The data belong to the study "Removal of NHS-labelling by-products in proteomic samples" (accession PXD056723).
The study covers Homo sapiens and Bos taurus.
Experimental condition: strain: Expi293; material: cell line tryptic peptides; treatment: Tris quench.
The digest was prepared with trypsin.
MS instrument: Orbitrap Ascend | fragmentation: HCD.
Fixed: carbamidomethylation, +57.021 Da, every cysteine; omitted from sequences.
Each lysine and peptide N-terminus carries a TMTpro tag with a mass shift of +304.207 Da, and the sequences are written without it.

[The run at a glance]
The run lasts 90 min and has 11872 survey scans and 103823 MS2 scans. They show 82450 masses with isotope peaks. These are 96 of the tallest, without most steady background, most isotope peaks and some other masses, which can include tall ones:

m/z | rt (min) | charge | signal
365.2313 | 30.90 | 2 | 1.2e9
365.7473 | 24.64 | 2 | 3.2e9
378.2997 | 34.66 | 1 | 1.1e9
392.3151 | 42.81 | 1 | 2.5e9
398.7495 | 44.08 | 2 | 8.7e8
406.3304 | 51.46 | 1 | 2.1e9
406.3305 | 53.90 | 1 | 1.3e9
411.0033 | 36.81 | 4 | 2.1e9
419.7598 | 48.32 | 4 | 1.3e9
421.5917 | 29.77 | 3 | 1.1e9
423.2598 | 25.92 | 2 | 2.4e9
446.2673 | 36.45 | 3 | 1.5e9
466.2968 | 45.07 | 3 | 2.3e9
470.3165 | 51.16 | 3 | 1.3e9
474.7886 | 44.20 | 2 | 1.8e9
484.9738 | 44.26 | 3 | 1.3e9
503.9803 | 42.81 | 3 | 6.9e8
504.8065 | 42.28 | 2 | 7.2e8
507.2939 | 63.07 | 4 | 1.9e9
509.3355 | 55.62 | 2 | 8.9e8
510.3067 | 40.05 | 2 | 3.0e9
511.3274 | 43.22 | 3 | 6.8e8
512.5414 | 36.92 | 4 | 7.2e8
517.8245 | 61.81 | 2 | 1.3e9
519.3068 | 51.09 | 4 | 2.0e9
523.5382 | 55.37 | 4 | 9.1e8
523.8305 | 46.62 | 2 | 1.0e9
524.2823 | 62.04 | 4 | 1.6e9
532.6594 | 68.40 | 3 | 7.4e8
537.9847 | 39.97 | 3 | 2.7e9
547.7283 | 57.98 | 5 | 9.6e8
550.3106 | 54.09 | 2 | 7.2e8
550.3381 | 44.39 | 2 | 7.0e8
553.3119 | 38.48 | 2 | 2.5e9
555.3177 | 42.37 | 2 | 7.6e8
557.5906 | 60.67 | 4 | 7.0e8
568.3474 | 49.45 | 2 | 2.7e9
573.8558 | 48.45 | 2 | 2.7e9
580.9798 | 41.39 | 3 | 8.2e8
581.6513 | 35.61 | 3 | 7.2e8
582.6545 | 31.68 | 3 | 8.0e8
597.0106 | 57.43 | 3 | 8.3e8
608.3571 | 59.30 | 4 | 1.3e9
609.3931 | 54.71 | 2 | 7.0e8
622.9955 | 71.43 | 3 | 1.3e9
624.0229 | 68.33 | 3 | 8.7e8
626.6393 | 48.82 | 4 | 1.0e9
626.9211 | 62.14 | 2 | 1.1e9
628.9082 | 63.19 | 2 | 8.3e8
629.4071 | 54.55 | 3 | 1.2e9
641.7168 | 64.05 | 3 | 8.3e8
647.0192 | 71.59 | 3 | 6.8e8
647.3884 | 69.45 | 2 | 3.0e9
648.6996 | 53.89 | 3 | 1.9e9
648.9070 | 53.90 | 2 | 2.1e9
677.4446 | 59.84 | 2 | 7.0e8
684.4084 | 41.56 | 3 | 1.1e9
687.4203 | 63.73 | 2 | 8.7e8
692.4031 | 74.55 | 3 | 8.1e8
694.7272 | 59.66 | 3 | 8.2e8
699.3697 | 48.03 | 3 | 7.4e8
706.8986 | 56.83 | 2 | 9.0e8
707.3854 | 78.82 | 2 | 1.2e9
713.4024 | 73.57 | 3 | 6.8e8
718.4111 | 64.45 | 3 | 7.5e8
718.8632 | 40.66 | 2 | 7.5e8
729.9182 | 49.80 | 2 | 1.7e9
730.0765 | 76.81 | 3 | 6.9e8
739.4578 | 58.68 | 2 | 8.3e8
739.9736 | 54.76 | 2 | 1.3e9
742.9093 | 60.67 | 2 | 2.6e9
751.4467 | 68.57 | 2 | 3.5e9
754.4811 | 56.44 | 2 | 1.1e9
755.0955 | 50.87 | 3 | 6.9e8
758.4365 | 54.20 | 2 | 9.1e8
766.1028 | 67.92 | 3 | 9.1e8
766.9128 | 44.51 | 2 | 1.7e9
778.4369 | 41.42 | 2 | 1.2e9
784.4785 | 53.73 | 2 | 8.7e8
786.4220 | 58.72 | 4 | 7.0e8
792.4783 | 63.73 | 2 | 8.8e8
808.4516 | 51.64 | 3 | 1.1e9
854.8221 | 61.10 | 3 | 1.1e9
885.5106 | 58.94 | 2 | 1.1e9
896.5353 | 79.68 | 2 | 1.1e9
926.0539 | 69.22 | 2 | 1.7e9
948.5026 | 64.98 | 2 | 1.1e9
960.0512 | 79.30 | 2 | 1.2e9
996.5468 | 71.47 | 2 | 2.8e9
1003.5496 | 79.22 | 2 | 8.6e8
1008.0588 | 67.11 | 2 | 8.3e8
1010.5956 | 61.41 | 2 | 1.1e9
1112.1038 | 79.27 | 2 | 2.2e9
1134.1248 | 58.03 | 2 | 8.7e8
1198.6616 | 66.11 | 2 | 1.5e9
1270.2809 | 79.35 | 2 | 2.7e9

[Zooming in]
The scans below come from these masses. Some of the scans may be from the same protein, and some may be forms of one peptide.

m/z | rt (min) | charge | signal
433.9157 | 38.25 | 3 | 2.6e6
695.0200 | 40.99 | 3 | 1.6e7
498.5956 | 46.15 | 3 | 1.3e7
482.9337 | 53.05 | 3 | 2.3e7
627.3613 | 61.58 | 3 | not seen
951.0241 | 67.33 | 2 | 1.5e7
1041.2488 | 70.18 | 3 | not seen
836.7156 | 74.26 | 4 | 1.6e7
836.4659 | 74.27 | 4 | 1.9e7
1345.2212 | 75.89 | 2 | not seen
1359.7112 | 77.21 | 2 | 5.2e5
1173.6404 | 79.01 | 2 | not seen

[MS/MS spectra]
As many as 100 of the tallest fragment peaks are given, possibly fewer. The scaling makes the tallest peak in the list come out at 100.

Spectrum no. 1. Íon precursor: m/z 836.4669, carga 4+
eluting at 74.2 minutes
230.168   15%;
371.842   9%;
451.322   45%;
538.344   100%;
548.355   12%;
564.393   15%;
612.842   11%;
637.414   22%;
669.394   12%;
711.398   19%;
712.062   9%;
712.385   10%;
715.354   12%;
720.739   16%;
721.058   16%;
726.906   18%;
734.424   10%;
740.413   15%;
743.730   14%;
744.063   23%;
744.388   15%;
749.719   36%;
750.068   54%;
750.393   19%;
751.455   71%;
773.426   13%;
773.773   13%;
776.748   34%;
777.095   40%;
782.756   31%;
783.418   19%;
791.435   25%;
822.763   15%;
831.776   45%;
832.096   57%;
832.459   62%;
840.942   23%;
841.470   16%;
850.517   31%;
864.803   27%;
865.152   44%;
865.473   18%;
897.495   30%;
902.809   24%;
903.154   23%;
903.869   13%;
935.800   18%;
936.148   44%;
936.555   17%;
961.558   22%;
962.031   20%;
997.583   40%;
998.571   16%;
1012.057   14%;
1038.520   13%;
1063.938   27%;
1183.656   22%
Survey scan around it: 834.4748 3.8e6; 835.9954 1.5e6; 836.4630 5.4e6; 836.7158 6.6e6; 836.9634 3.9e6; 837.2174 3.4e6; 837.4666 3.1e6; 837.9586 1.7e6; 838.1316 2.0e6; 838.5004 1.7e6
Ions assigned:
m/z 451.322: y1 +K
m/z 538.344: y2 +S
m/z 637.414: y3 +V
m/z 751.455: y4 +N
m/z 850.517: y5 +V
m/z 997.583: y6 +F
m/z 711.398: y10(2+)
m/z 612.842: b6(2+)
m/z 669.394: b7(2+) +L
m/z 726.906: b8(2+) +D
m/z 791.435: b9(2+) +E
m/z 897.495: b11(2+) +VL
m/z 1012.057: b13(2+) +QT
m/z 720.739: b14(3+) +H
m/z 782.756: b16(3+) +SV
m/z 831.776: b17(3+) +F
m/z 864.803: b18(3+) +V
m/z 902.809: b19(3+) +N
m/z 734.424: y4-NH3
m/z 832.459: b10-NH3(2+)
Leading candidate: SGVEKDLDEVLQTHSVFVNVSK
ID confidence: almost certain
Protein: Ribosome maturation protein SBDS (SBDS, Q9Y3A5)

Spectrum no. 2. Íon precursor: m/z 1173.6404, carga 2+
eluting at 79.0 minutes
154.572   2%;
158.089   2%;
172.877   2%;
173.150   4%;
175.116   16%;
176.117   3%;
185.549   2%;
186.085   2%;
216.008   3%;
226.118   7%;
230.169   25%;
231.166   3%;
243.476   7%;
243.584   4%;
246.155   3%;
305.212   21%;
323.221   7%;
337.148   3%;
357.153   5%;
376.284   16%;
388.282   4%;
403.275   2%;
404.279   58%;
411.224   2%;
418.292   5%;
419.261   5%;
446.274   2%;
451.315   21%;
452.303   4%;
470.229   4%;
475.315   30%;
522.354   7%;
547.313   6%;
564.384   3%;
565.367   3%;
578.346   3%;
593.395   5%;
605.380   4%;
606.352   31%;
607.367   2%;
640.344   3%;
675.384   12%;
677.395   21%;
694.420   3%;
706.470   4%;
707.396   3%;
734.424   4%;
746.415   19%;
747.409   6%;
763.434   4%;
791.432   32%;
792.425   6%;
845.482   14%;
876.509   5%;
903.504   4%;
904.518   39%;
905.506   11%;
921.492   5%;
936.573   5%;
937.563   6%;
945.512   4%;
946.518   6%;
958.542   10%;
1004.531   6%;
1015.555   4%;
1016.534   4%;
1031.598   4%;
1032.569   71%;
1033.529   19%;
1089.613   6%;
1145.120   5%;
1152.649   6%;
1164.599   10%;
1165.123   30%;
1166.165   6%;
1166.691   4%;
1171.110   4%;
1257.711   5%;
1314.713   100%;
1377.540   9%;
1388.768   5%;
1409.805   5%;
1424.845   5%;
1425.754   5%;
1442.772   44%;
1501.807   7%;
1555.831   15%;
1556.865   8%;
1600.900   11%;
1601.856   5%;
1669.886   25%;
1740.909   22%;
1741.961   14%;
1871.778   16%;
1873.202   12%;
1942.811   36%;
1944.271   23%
Ions assigned:
m/z 175.116: y1 +R
m/z 246.155: y2 +A
m/z 446.274: y4 +SI
m/z 547.313: y5 +T
m/z 675.384: y7 +GA
m/z 746.415: y8 +A
m/z 845.482: y9 +V
m/z 1089.613: y11 +ML
m/z 1314.713: y13 +PQ
m/z 1442.772: y14 +Q
m/z 1555.831: y15 +I
m/z 1669.886: y16 +N
m/z 1740.909: y17 +A
m/z 404.279: b1 +V
m/z 475.315: b2 +A
m/z 606.352: b3 +M
m/z 677.395: b4 +A
m/z 791.432: b5 +N
m/z 904.518: b6 +I
m/z 1032.569: b7 +Q
m/z 1257.711: b9 +PQ
m/z 1501.807: b11 +ML
m/z 1600.900: b12 +V
m/z 158.089: y1-NH3
m/z 1425.754: y14-NH3
m/z 1015.555: b7-NH3
m/z 376.284: a1
m/z 1165.123: prec-NH3(2+)
m/z 186.085: internal AN
m/z 226.118: internal QP
m/z 640.344: internal PQMLVA
m/z 305.212: tag ion
Leading candidate: VAMANIQPQMLVAGATSIAR
ID confidence: almost certain
Protein: Vinculin (VCL, P18206)

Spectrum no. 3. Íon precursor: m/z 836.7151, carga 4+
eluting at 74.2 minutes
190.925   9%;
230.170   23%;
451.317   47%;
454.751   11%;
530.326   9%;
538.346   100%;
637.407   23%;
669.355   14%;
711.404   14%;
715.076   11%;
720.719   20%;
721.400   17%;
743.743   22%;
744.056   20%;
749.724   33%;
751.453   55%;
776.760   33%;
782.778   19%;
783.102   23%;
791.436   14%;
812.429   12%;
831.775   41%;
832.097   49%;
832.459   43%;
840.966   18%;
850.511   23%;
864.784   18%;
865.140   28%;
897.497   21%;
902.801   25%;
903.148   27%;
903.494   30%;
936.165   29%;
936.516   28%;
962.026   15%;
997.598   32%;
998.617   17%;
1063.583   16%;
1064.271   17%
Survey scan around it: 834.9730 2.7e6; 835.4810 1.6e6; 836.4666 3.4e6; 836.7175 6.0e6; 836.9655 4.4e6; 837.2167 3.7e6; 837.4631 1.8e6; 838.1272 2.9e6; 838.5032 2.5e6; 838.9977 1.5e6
Ions assigned:
m/z 451.317: y1 +K
m/z 538.346: y2 +S
m/z 637.407: y3 +V
m/z 751.453: y4 +N
m/z 850.511: y5 +V
m/z 997.598: y6 +F
m/z 711.404: y10(2+)
m/z 669.355: y15(3+)
m/z 791.436: b9(2+)
m/z 840.966: b10(2+) +V
m/z 897.497: b11(2+) +L
m/z 720.719: b14(3+) +QTH
m/z 749.724: b15(3+) +S
m/z 782.778: b16(3+) +V
m/z 831.775: b17(3+) +F
m/z 902.801: b19(3+) +VN
m/z 530.326: b3-H2O
m/z 832.459: b10-NH3(2+)
Leading candidate: SGVEKDLDEVLQTHSVFVNVSK picked at isotope +1
ID confidence: more likely than not
Also possible: SGVEKDLDEVLQ(+0.98)THSVFVNVSK (less likely)
Deamidation and a 13C precursor both add about 1 Da.
Protein: Ribosome maturation protein SBDS (SBDS, Q9Y3A5)

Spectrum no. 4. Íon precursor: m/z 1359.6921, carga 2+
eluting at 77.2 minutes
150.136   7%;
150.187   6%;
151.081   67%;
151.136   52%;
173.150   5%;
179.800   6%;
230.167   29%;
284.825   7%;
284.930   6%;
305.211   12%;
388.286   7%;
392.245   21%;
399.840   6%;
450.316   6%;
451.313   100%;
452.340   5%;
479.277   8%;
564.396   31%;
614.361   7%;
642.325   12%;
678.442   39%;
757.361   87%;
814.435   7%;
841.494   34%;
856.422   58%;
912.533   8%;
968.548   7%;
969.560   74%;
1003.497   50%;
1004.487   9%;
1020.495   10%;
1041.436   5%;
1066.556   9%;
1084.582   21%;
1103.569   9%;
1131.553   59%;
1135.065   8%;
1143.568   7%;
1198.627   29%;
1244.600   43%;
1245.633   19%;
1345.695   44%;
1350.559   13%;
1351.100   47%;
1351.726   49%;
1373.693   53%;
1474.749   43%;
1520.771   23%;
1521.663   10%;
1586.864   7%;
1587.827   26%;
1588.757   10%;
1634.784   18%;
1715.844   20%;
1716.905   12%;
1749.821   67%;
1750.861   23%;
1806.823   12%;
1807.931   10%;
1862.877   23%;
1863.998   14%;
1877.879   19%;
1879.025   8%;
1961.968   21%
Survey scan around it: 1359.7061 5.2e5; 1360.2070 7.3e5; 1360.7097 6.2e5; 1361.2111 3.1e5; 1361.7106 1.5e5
Ions assigned:
m/z 451.313: y1 +K
m/z 564.396: y2 +I
m/z 678.442: y3 +N
m/z 841.494: y4 +Y
m/z 912.533: y5 +A
m/z 969.560: y6 +G
m/z 1084.582: y7 +D
m/z 1198.627: y8 +N
m/z 1345.695: y9 +F
m/z 1474.749: y10 +E
m/z 1587.827: y11 +L
m/z 1715.844: y12 +Q
m/z 392.245: b1 +S
m/z 479.277: b2 +S
m/z 642.325: b3 +Y
m/z 757.361: b4 +D
m/z 856.422: b5 +V
m/z 1003.497: b6 +F
m/z 1131.553: b7 +Q
m/z 1373.693: b9 +LE
m/z 1520.771: b10 +F
m/z 1634.784: b11 +N
m/z 1749.821: b12 +D
m/z 1806.823: b13 +G
m/z 1877.879: b14 +A
m/z 1066.556: y7-H2O
m/z 305.211: tag ion
Leading candidate: SSYDVFQLEFNDGAYNIK
ID confidence: almost certain
Protein: Fascin (FSCN1, Q16658)

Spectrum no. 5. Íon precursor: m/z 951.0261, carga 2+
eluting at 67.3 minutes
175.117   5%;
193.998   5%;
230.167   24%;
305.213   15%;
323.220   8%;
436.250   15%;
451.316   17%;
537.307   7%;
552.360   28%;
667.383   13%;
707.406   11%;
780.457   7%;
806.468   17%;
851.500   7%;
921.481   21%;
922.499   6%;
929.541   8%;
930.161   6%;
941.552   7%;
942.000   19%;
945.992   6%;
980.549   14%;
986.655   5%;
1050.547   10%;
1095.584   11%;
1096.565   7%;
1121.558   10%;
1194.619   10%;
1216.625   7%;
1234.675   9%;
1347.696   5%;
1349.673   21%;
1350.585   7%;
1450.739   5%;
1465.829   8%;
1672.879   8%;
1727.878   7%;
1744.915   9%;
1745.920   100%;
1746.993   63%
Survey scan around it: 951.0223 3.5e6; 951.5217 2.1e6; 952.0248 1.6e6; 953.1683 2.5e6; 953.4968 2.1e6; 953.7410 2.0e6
Ions assigned:
m/z 451.316: y1 +K
m/z 552.360: y2 +T
m/z 667.383: y3 +D
m/z 780.457: y4 +I
m/z 851.500: y5 +A
m/z 980.549: y6 +E
m/z 1095.584: y7 +D
m/z 1194.619: y8 +V
m/z 1465.829: y11 +TGL
m/z 436.250: b1 +M
m/z 537.307: b2 +T
m/z 707.406: b4 +GL
m/z 806.468: b5 +V
m/z 921.481: b6 +D
m/z 1050.547: b7 +E
m/z 1121.558: b8 +A
m/z 1234.675: b9 +I
m/z 1349.673: b10 +D
m/z 1450.739: b11 +T
m/z 1347.696: y10-NH3
m/z 1216.625: b9-H2O
m/z 942.000: prec-H2O(2+)
m/z 305.213: tag ion
Leading candidate: MTGLVDEAIDTK
ID confidence: almost certain
Protein: Vinculin (VCL, P18206)

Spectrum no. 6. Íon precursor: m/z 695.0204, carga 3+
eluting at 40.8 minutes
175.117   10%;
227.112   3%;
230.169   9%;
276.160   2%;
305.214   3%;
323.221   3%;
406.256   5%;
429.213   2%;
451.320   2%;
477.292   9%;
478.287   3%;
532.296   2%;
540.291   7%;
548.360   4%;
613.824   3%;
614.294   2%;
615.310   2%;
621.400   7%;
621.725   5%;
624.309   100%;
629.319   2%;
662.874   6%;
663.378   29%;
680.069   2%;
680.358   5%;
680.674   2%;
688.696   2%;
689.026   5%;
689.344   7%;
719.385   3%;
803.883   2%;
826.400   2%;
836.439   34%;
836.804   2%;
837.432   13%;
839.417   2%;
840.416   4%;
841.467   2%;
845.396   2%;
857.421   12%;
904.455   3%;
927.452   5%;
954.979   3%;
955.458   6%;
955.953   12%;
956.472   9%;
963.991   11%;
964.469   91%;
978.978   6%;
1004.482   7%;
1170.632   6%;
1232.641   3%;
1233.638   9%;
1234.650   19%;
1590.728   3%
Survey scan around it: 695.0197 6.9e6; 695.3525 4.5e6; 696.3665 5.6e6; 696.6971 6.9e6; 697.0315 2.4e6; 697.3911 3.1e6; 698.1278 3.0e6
Ions assigned:
m/z 175.117: y1 +R
m/z 276.160: y2 +T
m/z 857.421: y7
m/z 429.213: y7(2+)
m/z 1004.482: y8 +F
m/z 624.309: y10(2+) +SR
m/z 803.883: y13(2+) +PFD
m/z 839.417: y14(2+) +A
m/z 406.256: b1 +T
m/z 477.292: b2 +A
m/z 836.439: b5 +PFD
m/z 540.291: b7(2+) +SR
m/z 613.824: b8(2+) +F
m/z 719.385: b10(2+) +PN
m/z 840.416: b12(2+) +QN
m/z 904.455: b13(2+) +Q
m/z 954.979: b14(2+) +T
m/z 615.310: y10-H2O(2+)
m/z 689.026: prec-H2O(3+)
m/z 689.344: prec-NH3(3+)
m/z 305.214: tag ion
Leading candidate: TAPFDSRFPNQNQTR
ID confidence: almost certain
Protein: Cytochrome c oxidase subunit 6B1 (COX6B1, P14854)

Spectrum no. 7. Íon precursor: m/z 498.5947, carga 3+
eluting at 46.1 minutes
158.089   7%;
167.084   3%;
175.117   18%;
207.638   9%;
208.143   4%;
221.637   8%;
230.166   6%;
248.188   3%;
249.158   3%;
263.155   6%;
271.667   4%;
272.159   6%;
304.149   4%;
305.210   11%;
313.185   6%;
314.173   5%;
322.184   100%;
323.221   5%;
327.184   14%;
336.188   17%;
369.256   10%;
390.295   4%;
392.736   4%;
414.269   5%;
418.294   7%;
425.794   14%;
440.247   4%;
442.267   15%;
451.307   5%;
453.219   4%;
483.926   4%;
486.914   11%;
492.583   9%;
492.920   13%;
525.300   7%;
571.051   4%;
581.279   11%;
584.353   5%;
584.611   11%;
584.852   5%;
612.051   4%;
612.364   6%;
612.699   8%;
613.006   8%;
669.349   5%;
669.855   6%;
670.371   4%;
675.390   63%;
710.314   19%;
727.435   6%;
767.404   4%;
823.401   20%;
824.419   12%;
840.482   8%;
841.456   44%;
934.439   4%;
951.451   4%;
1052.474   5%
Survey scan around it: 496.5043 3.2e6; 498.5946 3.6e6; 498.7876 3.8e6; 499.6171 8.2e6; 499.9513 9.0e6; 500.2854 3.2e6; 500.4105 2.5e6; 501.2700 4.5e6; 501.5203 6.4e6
Ions assigned:
m/z 175.117: y1 +R
m/z 322.184: y2 +F
m/z 453.219: y3 +M
m/z 581.279: y4 +Q
m/z 710.314: y5 +E
m/z 823.401: y6 +L
m/z 951.451: y7 +Q
m/z 442.267: b1 +H
m/z 221.637: b1(2+)
m/z 272.159: b2(2+) +T
m/z 336.188: b3(2+) +Q
m/z 392.736: b4(2+) +L
m/z 158.089: y1-NH3
m/z 934.439: y7-NH3
m/z 525.300: b2-H2O
m/z 263.155: b2-H2O(2+)
m/z 327.184: b3-H2O(2+)
m/z 414.269: a1
m/z 492.583: prec-H2O(3+)
m/z 492.920: prec-NH3(3+)
m/z 305.210: tag ion
Leading candidate: HTQLEQMFR
ID confidence: almost certain
Protein: Ribosome maturation protein SBDS (SBDS, Q9Y3A5)

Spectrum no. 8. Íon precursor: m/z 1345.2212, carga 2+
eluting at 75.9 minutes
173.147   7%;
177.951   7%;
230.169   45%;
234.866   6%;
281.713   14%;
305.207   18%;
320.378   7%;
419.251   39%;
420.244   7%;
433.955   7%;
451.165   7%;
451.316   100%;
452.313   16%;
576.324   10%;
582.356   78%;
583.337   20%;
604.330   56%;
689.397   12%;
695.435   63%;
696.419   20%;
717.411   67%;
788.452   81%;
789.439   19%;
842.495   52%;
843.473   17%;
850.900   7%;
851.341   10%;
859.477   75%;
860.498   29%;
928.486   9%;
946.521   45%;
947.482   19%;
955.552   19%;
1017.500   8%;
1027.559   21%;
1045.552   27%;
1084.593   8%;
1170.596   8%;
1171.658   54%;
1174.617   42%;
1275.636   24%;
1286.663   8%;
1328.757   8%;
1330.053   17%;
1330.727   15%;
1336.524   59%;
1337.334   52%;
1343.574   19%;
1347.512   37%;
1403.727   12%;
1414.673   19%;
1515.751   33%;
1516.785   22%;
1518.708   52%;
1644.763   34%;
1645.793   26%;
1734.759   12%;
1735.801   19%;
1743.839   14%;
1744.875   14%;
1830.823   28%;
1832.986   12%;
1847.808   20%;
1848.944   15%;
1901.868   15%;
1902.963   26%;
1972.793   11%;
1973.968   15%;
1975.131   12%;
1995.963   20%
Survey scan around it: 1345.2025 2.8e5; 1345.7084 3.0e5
Ions assigned:
m/z 451.316: y1 +K
m/z 582.356: y2 +M
m/z 695.435: y3 +L
m/z 842.495: y4 +F
m/z 1171.658: y7 +SEL
m/z 1286.663: y8 +D
m/z 419.251: b1 +N
m/z 604.330: b3 +GQ
m/z 717.411: b4 +L
m/z 788.452: b5 +A
m/z 859.477: b6 +A
m/z 946.521: b7 +S
m/z 1174.617: b9 +VE
m/z 1403.727: b12 +TAG
m/z 1027.559: b8-H2O
Leading candidate: NGQLAASVETAGDSELFLMK
ID confidence: highly likely
Protein: Fascin (FSCN1, Q16658)

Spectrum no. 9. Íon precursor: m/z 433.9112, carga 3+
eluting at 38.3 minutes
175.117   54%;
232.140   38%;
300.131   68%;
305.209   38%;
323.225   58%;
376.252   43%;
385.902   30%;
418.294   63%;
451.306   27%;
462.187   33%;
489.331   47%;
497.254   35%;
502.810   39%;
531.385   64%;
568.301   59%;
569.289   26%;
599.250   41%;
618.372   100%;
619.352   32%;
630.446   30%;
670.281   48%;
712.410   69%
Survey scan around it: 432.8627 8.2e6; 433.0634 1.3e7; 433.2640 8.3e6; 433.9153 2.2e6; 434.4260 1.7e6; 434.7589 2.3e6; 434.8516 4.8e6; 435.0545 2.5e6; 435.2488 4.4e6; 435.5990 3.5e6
Ions assigned:
m/z 175.117: y1 +R
m/z 232.140: y2 +G
m/z 462.187: y4 +DD
m/z 599.250: y5 +H
m/z 300.131: y5(2+)
m/z 670.281: y6 +A
m/z 418.294: b1 +L
m/z 531.385: b2 +I
m/z 630.446: b3 +V
m/z 305.209: tag ion
Leading candidate: LIVAHDDGR
ID confidence: almost certain
Protein: Fascin (FSCN1, Q16658)

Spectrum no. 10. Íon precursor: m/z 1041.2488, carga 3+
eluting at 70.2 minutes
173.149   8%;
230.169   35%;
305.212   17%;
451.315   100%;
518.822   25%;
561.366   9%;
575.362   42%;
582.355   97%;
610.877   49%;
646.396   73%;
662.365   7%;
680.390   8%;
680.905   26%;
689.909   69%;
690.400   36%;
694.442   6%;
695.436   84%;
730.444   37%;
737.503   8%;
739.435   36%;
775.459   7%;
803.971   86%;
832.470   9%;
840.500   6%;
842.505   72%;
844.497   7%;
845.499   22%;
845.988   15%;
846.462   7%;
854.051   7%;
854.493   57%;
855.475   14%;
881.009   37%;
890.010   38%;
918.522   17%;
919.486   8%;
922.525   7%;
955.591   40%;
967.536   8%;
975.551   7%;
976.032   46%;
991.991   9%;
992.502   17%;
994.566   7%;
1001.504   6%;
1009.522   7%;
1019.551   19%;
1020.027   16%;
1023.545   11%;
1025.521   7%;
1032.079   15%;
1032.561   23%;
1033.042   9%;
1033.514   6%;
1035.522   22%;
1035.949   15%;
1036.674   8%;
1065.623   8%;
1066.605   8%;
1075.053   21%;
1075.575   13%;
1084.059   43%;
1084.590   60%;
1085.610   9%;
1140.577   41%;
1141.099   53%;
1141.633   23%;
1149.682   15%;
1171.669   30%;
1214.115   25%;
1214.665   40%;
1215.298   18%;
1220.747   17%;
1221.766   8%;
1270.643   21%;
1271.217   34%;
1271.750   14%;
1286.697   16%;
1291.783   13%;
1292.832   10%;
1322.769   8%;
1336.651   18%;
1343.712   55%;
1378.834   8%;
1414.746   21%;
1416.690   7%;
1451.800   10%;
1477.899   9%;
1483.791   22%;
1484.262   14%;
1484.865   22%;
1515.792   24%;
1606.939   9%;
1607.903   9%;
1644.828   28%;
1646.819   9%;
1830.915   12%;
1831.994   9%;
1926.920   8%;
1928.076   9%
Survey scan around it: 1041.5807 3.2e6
Against scan 8, the neutral mass is about 432.30 Da heavier. Recurring here: that scan's y1, y2, y3, y4 and y7. Moved by the same mass: scan 8's b5 to 1220.747 (b6 here), b6 to 1291.783 (b7 here), b7 to 1378.834 (b8 here), b9 to 1606.939 (b10 here).
Ions assigned:
m/z 451.315: y1 +K
m/z 582.355: y2 +M
m/z 695.436: y3 +L
m/z 842.505: y4 +F
m/z 955.591: y5 +L
m/z 1171.669: y7 +SE
m/z 1286.697: y8 +D
m/z 1343.712: y9 +G
m/z 1414.746: y10 +A
m/z 1515.792: y11 +T
m/z 1644.828: y12 +E
m/z 1830.915: y14 +SV
m/z 737.503: b1 +K
m/z 518.822: b4(2+) +NGQ
m/z 575.362: b5(2+) +L
m/z 1220.747: b6 +A
m/z 610.877: b6(2+)
m/z 1291.783: b7 +A
m/z 646.396: b7(2+)
m/z 1378.834: b8 +S
m/z 689.909: b8(2+)
m/z 1477.899: b9 +V
m/z 739.435: b9(2+)
m/z 1606.939: b10 +E
m/z 803.971: b10(2+)
m/z 854.493: b11(2+) +T
m/z 890.010: b12(2+) +A
m/z 918.522: b13(2+) +G
m/z 976.032: b14(2+) +D
m/z 1019.551: b15(2+) +S
m/z 1084.059: b16(2+) +E
m/z 1066.605: y6-H2O
m/z 680.905: b8-H2O(2+)
m/z 730.444: b9-H2O(2+)
m/z 845.499: b11-H2O(2+)
m/z 845.988: b11-NH3(2+)
m/z 881.009: b12-H2O(2+)
m/z 967.536: b14-NH3(2+)
m/z 1075.053: b16-H2O(2+)
m/z 1075.575: b16-NH3(2+)
m/z 305.212: tag ion
Leading candidate: KNGQLAASVETAGDSELFLMK
ID confidence: almost certain
Protein: Fascin (FSCN1, Q16658)

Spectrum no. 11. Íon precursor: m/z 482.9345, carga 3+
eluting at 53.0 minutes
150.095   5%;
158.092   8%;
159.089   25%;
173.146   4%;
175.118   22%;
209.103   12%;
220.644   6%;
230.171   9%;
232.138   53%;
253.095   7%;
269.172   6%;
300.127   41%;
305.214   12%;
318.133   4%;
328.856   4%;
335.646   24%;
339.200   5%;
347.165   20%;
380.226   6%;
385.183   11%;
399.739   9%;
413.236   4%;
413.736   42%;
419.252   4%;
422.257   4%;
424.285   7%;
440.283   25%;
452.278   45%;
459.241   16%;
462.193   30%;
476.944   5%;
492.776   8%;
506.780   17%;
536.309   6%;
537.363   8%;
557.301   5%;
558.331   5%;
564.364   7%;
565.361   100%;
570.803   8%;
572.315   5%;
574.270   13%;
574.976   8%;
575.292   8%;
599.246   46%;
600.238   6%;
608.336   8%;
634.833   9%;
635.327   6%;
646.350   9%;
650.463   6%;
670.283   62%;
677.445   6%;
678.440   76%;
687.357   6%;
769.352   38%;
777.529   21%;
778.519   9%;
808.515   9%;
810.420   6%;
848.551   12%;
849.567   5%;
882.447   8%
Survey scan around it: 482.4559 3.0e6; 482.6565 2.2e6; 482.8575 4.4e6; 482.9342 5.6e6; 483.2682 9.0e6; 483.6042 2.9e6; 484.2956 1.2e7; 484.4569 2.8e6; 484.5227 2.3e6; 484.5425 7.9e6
Relative to scan 9, the neutral mass is about 147.07 Da heavier. Shared peaks include scan 9's y1, y2, y4, y5, y5(2+) and y6. Moved by the same mass: that scan's b1 to 565.361 (b2 here), b2 to 678.440 (b3 here).
Ions assigned:
m/z 175.118: y1 +R
m/z 232.138: y2 +G
m/z 347.165: y3 +D
m/z 462.193: y4 +D
m/z 599.246: y5 +H
m/z 300.127: y5(2+)
m/z 670.283: y6 +A
m/z 335.646: y6(2+)
m/z 769.352: y7 +V
m/z 385.183: y7(2+)
m/z 882.447: y8 +I
m/z 452.278: b1 +F
m/z 565.361: b2 +L
m/z 678.440: b3 +I
m/z 848.551: b5 +VA
m/z 608.336: b8(2+) +HDD
m/z 158.092: y1-NH3
m/z 424.285: a1
m/z 537.363: a2
m/z 209.103: internal AH
m/z 305.214: tag ion
Leading candidate: FLIVAHDDGR
ID confidence: almost certain
Protein: Fascin (FSCN1, Q16658)

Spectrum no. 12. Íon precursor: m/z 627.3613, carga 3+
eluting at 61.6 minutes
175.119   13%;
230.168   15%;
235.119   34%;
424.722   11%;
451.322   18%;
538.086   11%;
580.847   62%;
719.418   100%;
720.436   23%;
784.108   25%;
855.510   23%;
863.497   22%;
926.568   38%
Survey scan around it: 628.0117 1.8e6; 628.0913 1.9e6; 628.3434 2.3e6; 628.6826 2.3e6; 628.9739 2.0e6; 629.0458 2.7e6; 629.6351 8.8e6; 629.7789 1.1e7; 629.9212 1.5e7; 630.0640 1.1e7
Ions assigned: none made
Leading candidate: unknown

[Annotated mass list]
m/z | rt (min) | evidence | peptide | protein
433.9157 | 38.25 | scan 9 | LIVAHDDGR | FSCN1
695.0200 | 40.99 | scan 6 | TAPFDSRFPNQNQTR | COX6B1
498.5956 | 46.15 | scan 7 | HTQLEQMFR | SBDS
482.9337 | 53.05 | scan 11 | FLIVAHDDGR | FSCN1
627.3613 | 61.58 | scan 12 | unassigned | -
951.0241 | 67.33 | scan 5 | MTGLVDEAIDTK | VCL
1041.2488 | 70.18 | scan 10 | KNGQLAASVETAGDSELFLMK | FSCN1
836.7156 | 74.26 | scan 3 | SGVEKDLDEVLQTHSVFVNVSK picked at isotope +1 (uncertain) | SBDS
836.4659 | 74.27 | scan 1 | SGVEKDLDEVLQTHSVFVNVSK | SBDS
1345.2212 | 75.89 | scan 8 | NGQLAASVETAGDSELFLMK | FSCN1
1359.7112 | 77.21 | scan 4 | SSYDVFQLEFNDGAYNIK | FSCN1
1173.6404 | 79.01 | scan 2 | VAMANIQPQMLVAGATSIAR | VCL

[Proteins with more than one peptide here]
- Scans 1, 3 and 7: 2 peptides of Ribosome maturation protein SBDS (SBDS, Q9Y3A5). These scans cover residues 41-62 and 101-109 of its 250 residues.
- Scans 2 and 5: 2 peptides of Vinculin (VCL, P18206). These scans cover residues 709-720 and 739-758 of its 1134 residues.
- Scans 4, 8, 9, 10 and 11: 5 peptides of Fascin (FSCN1, Q16658). These scans cover residues 91-100, 359-379 and 409-426 of its 493 residues.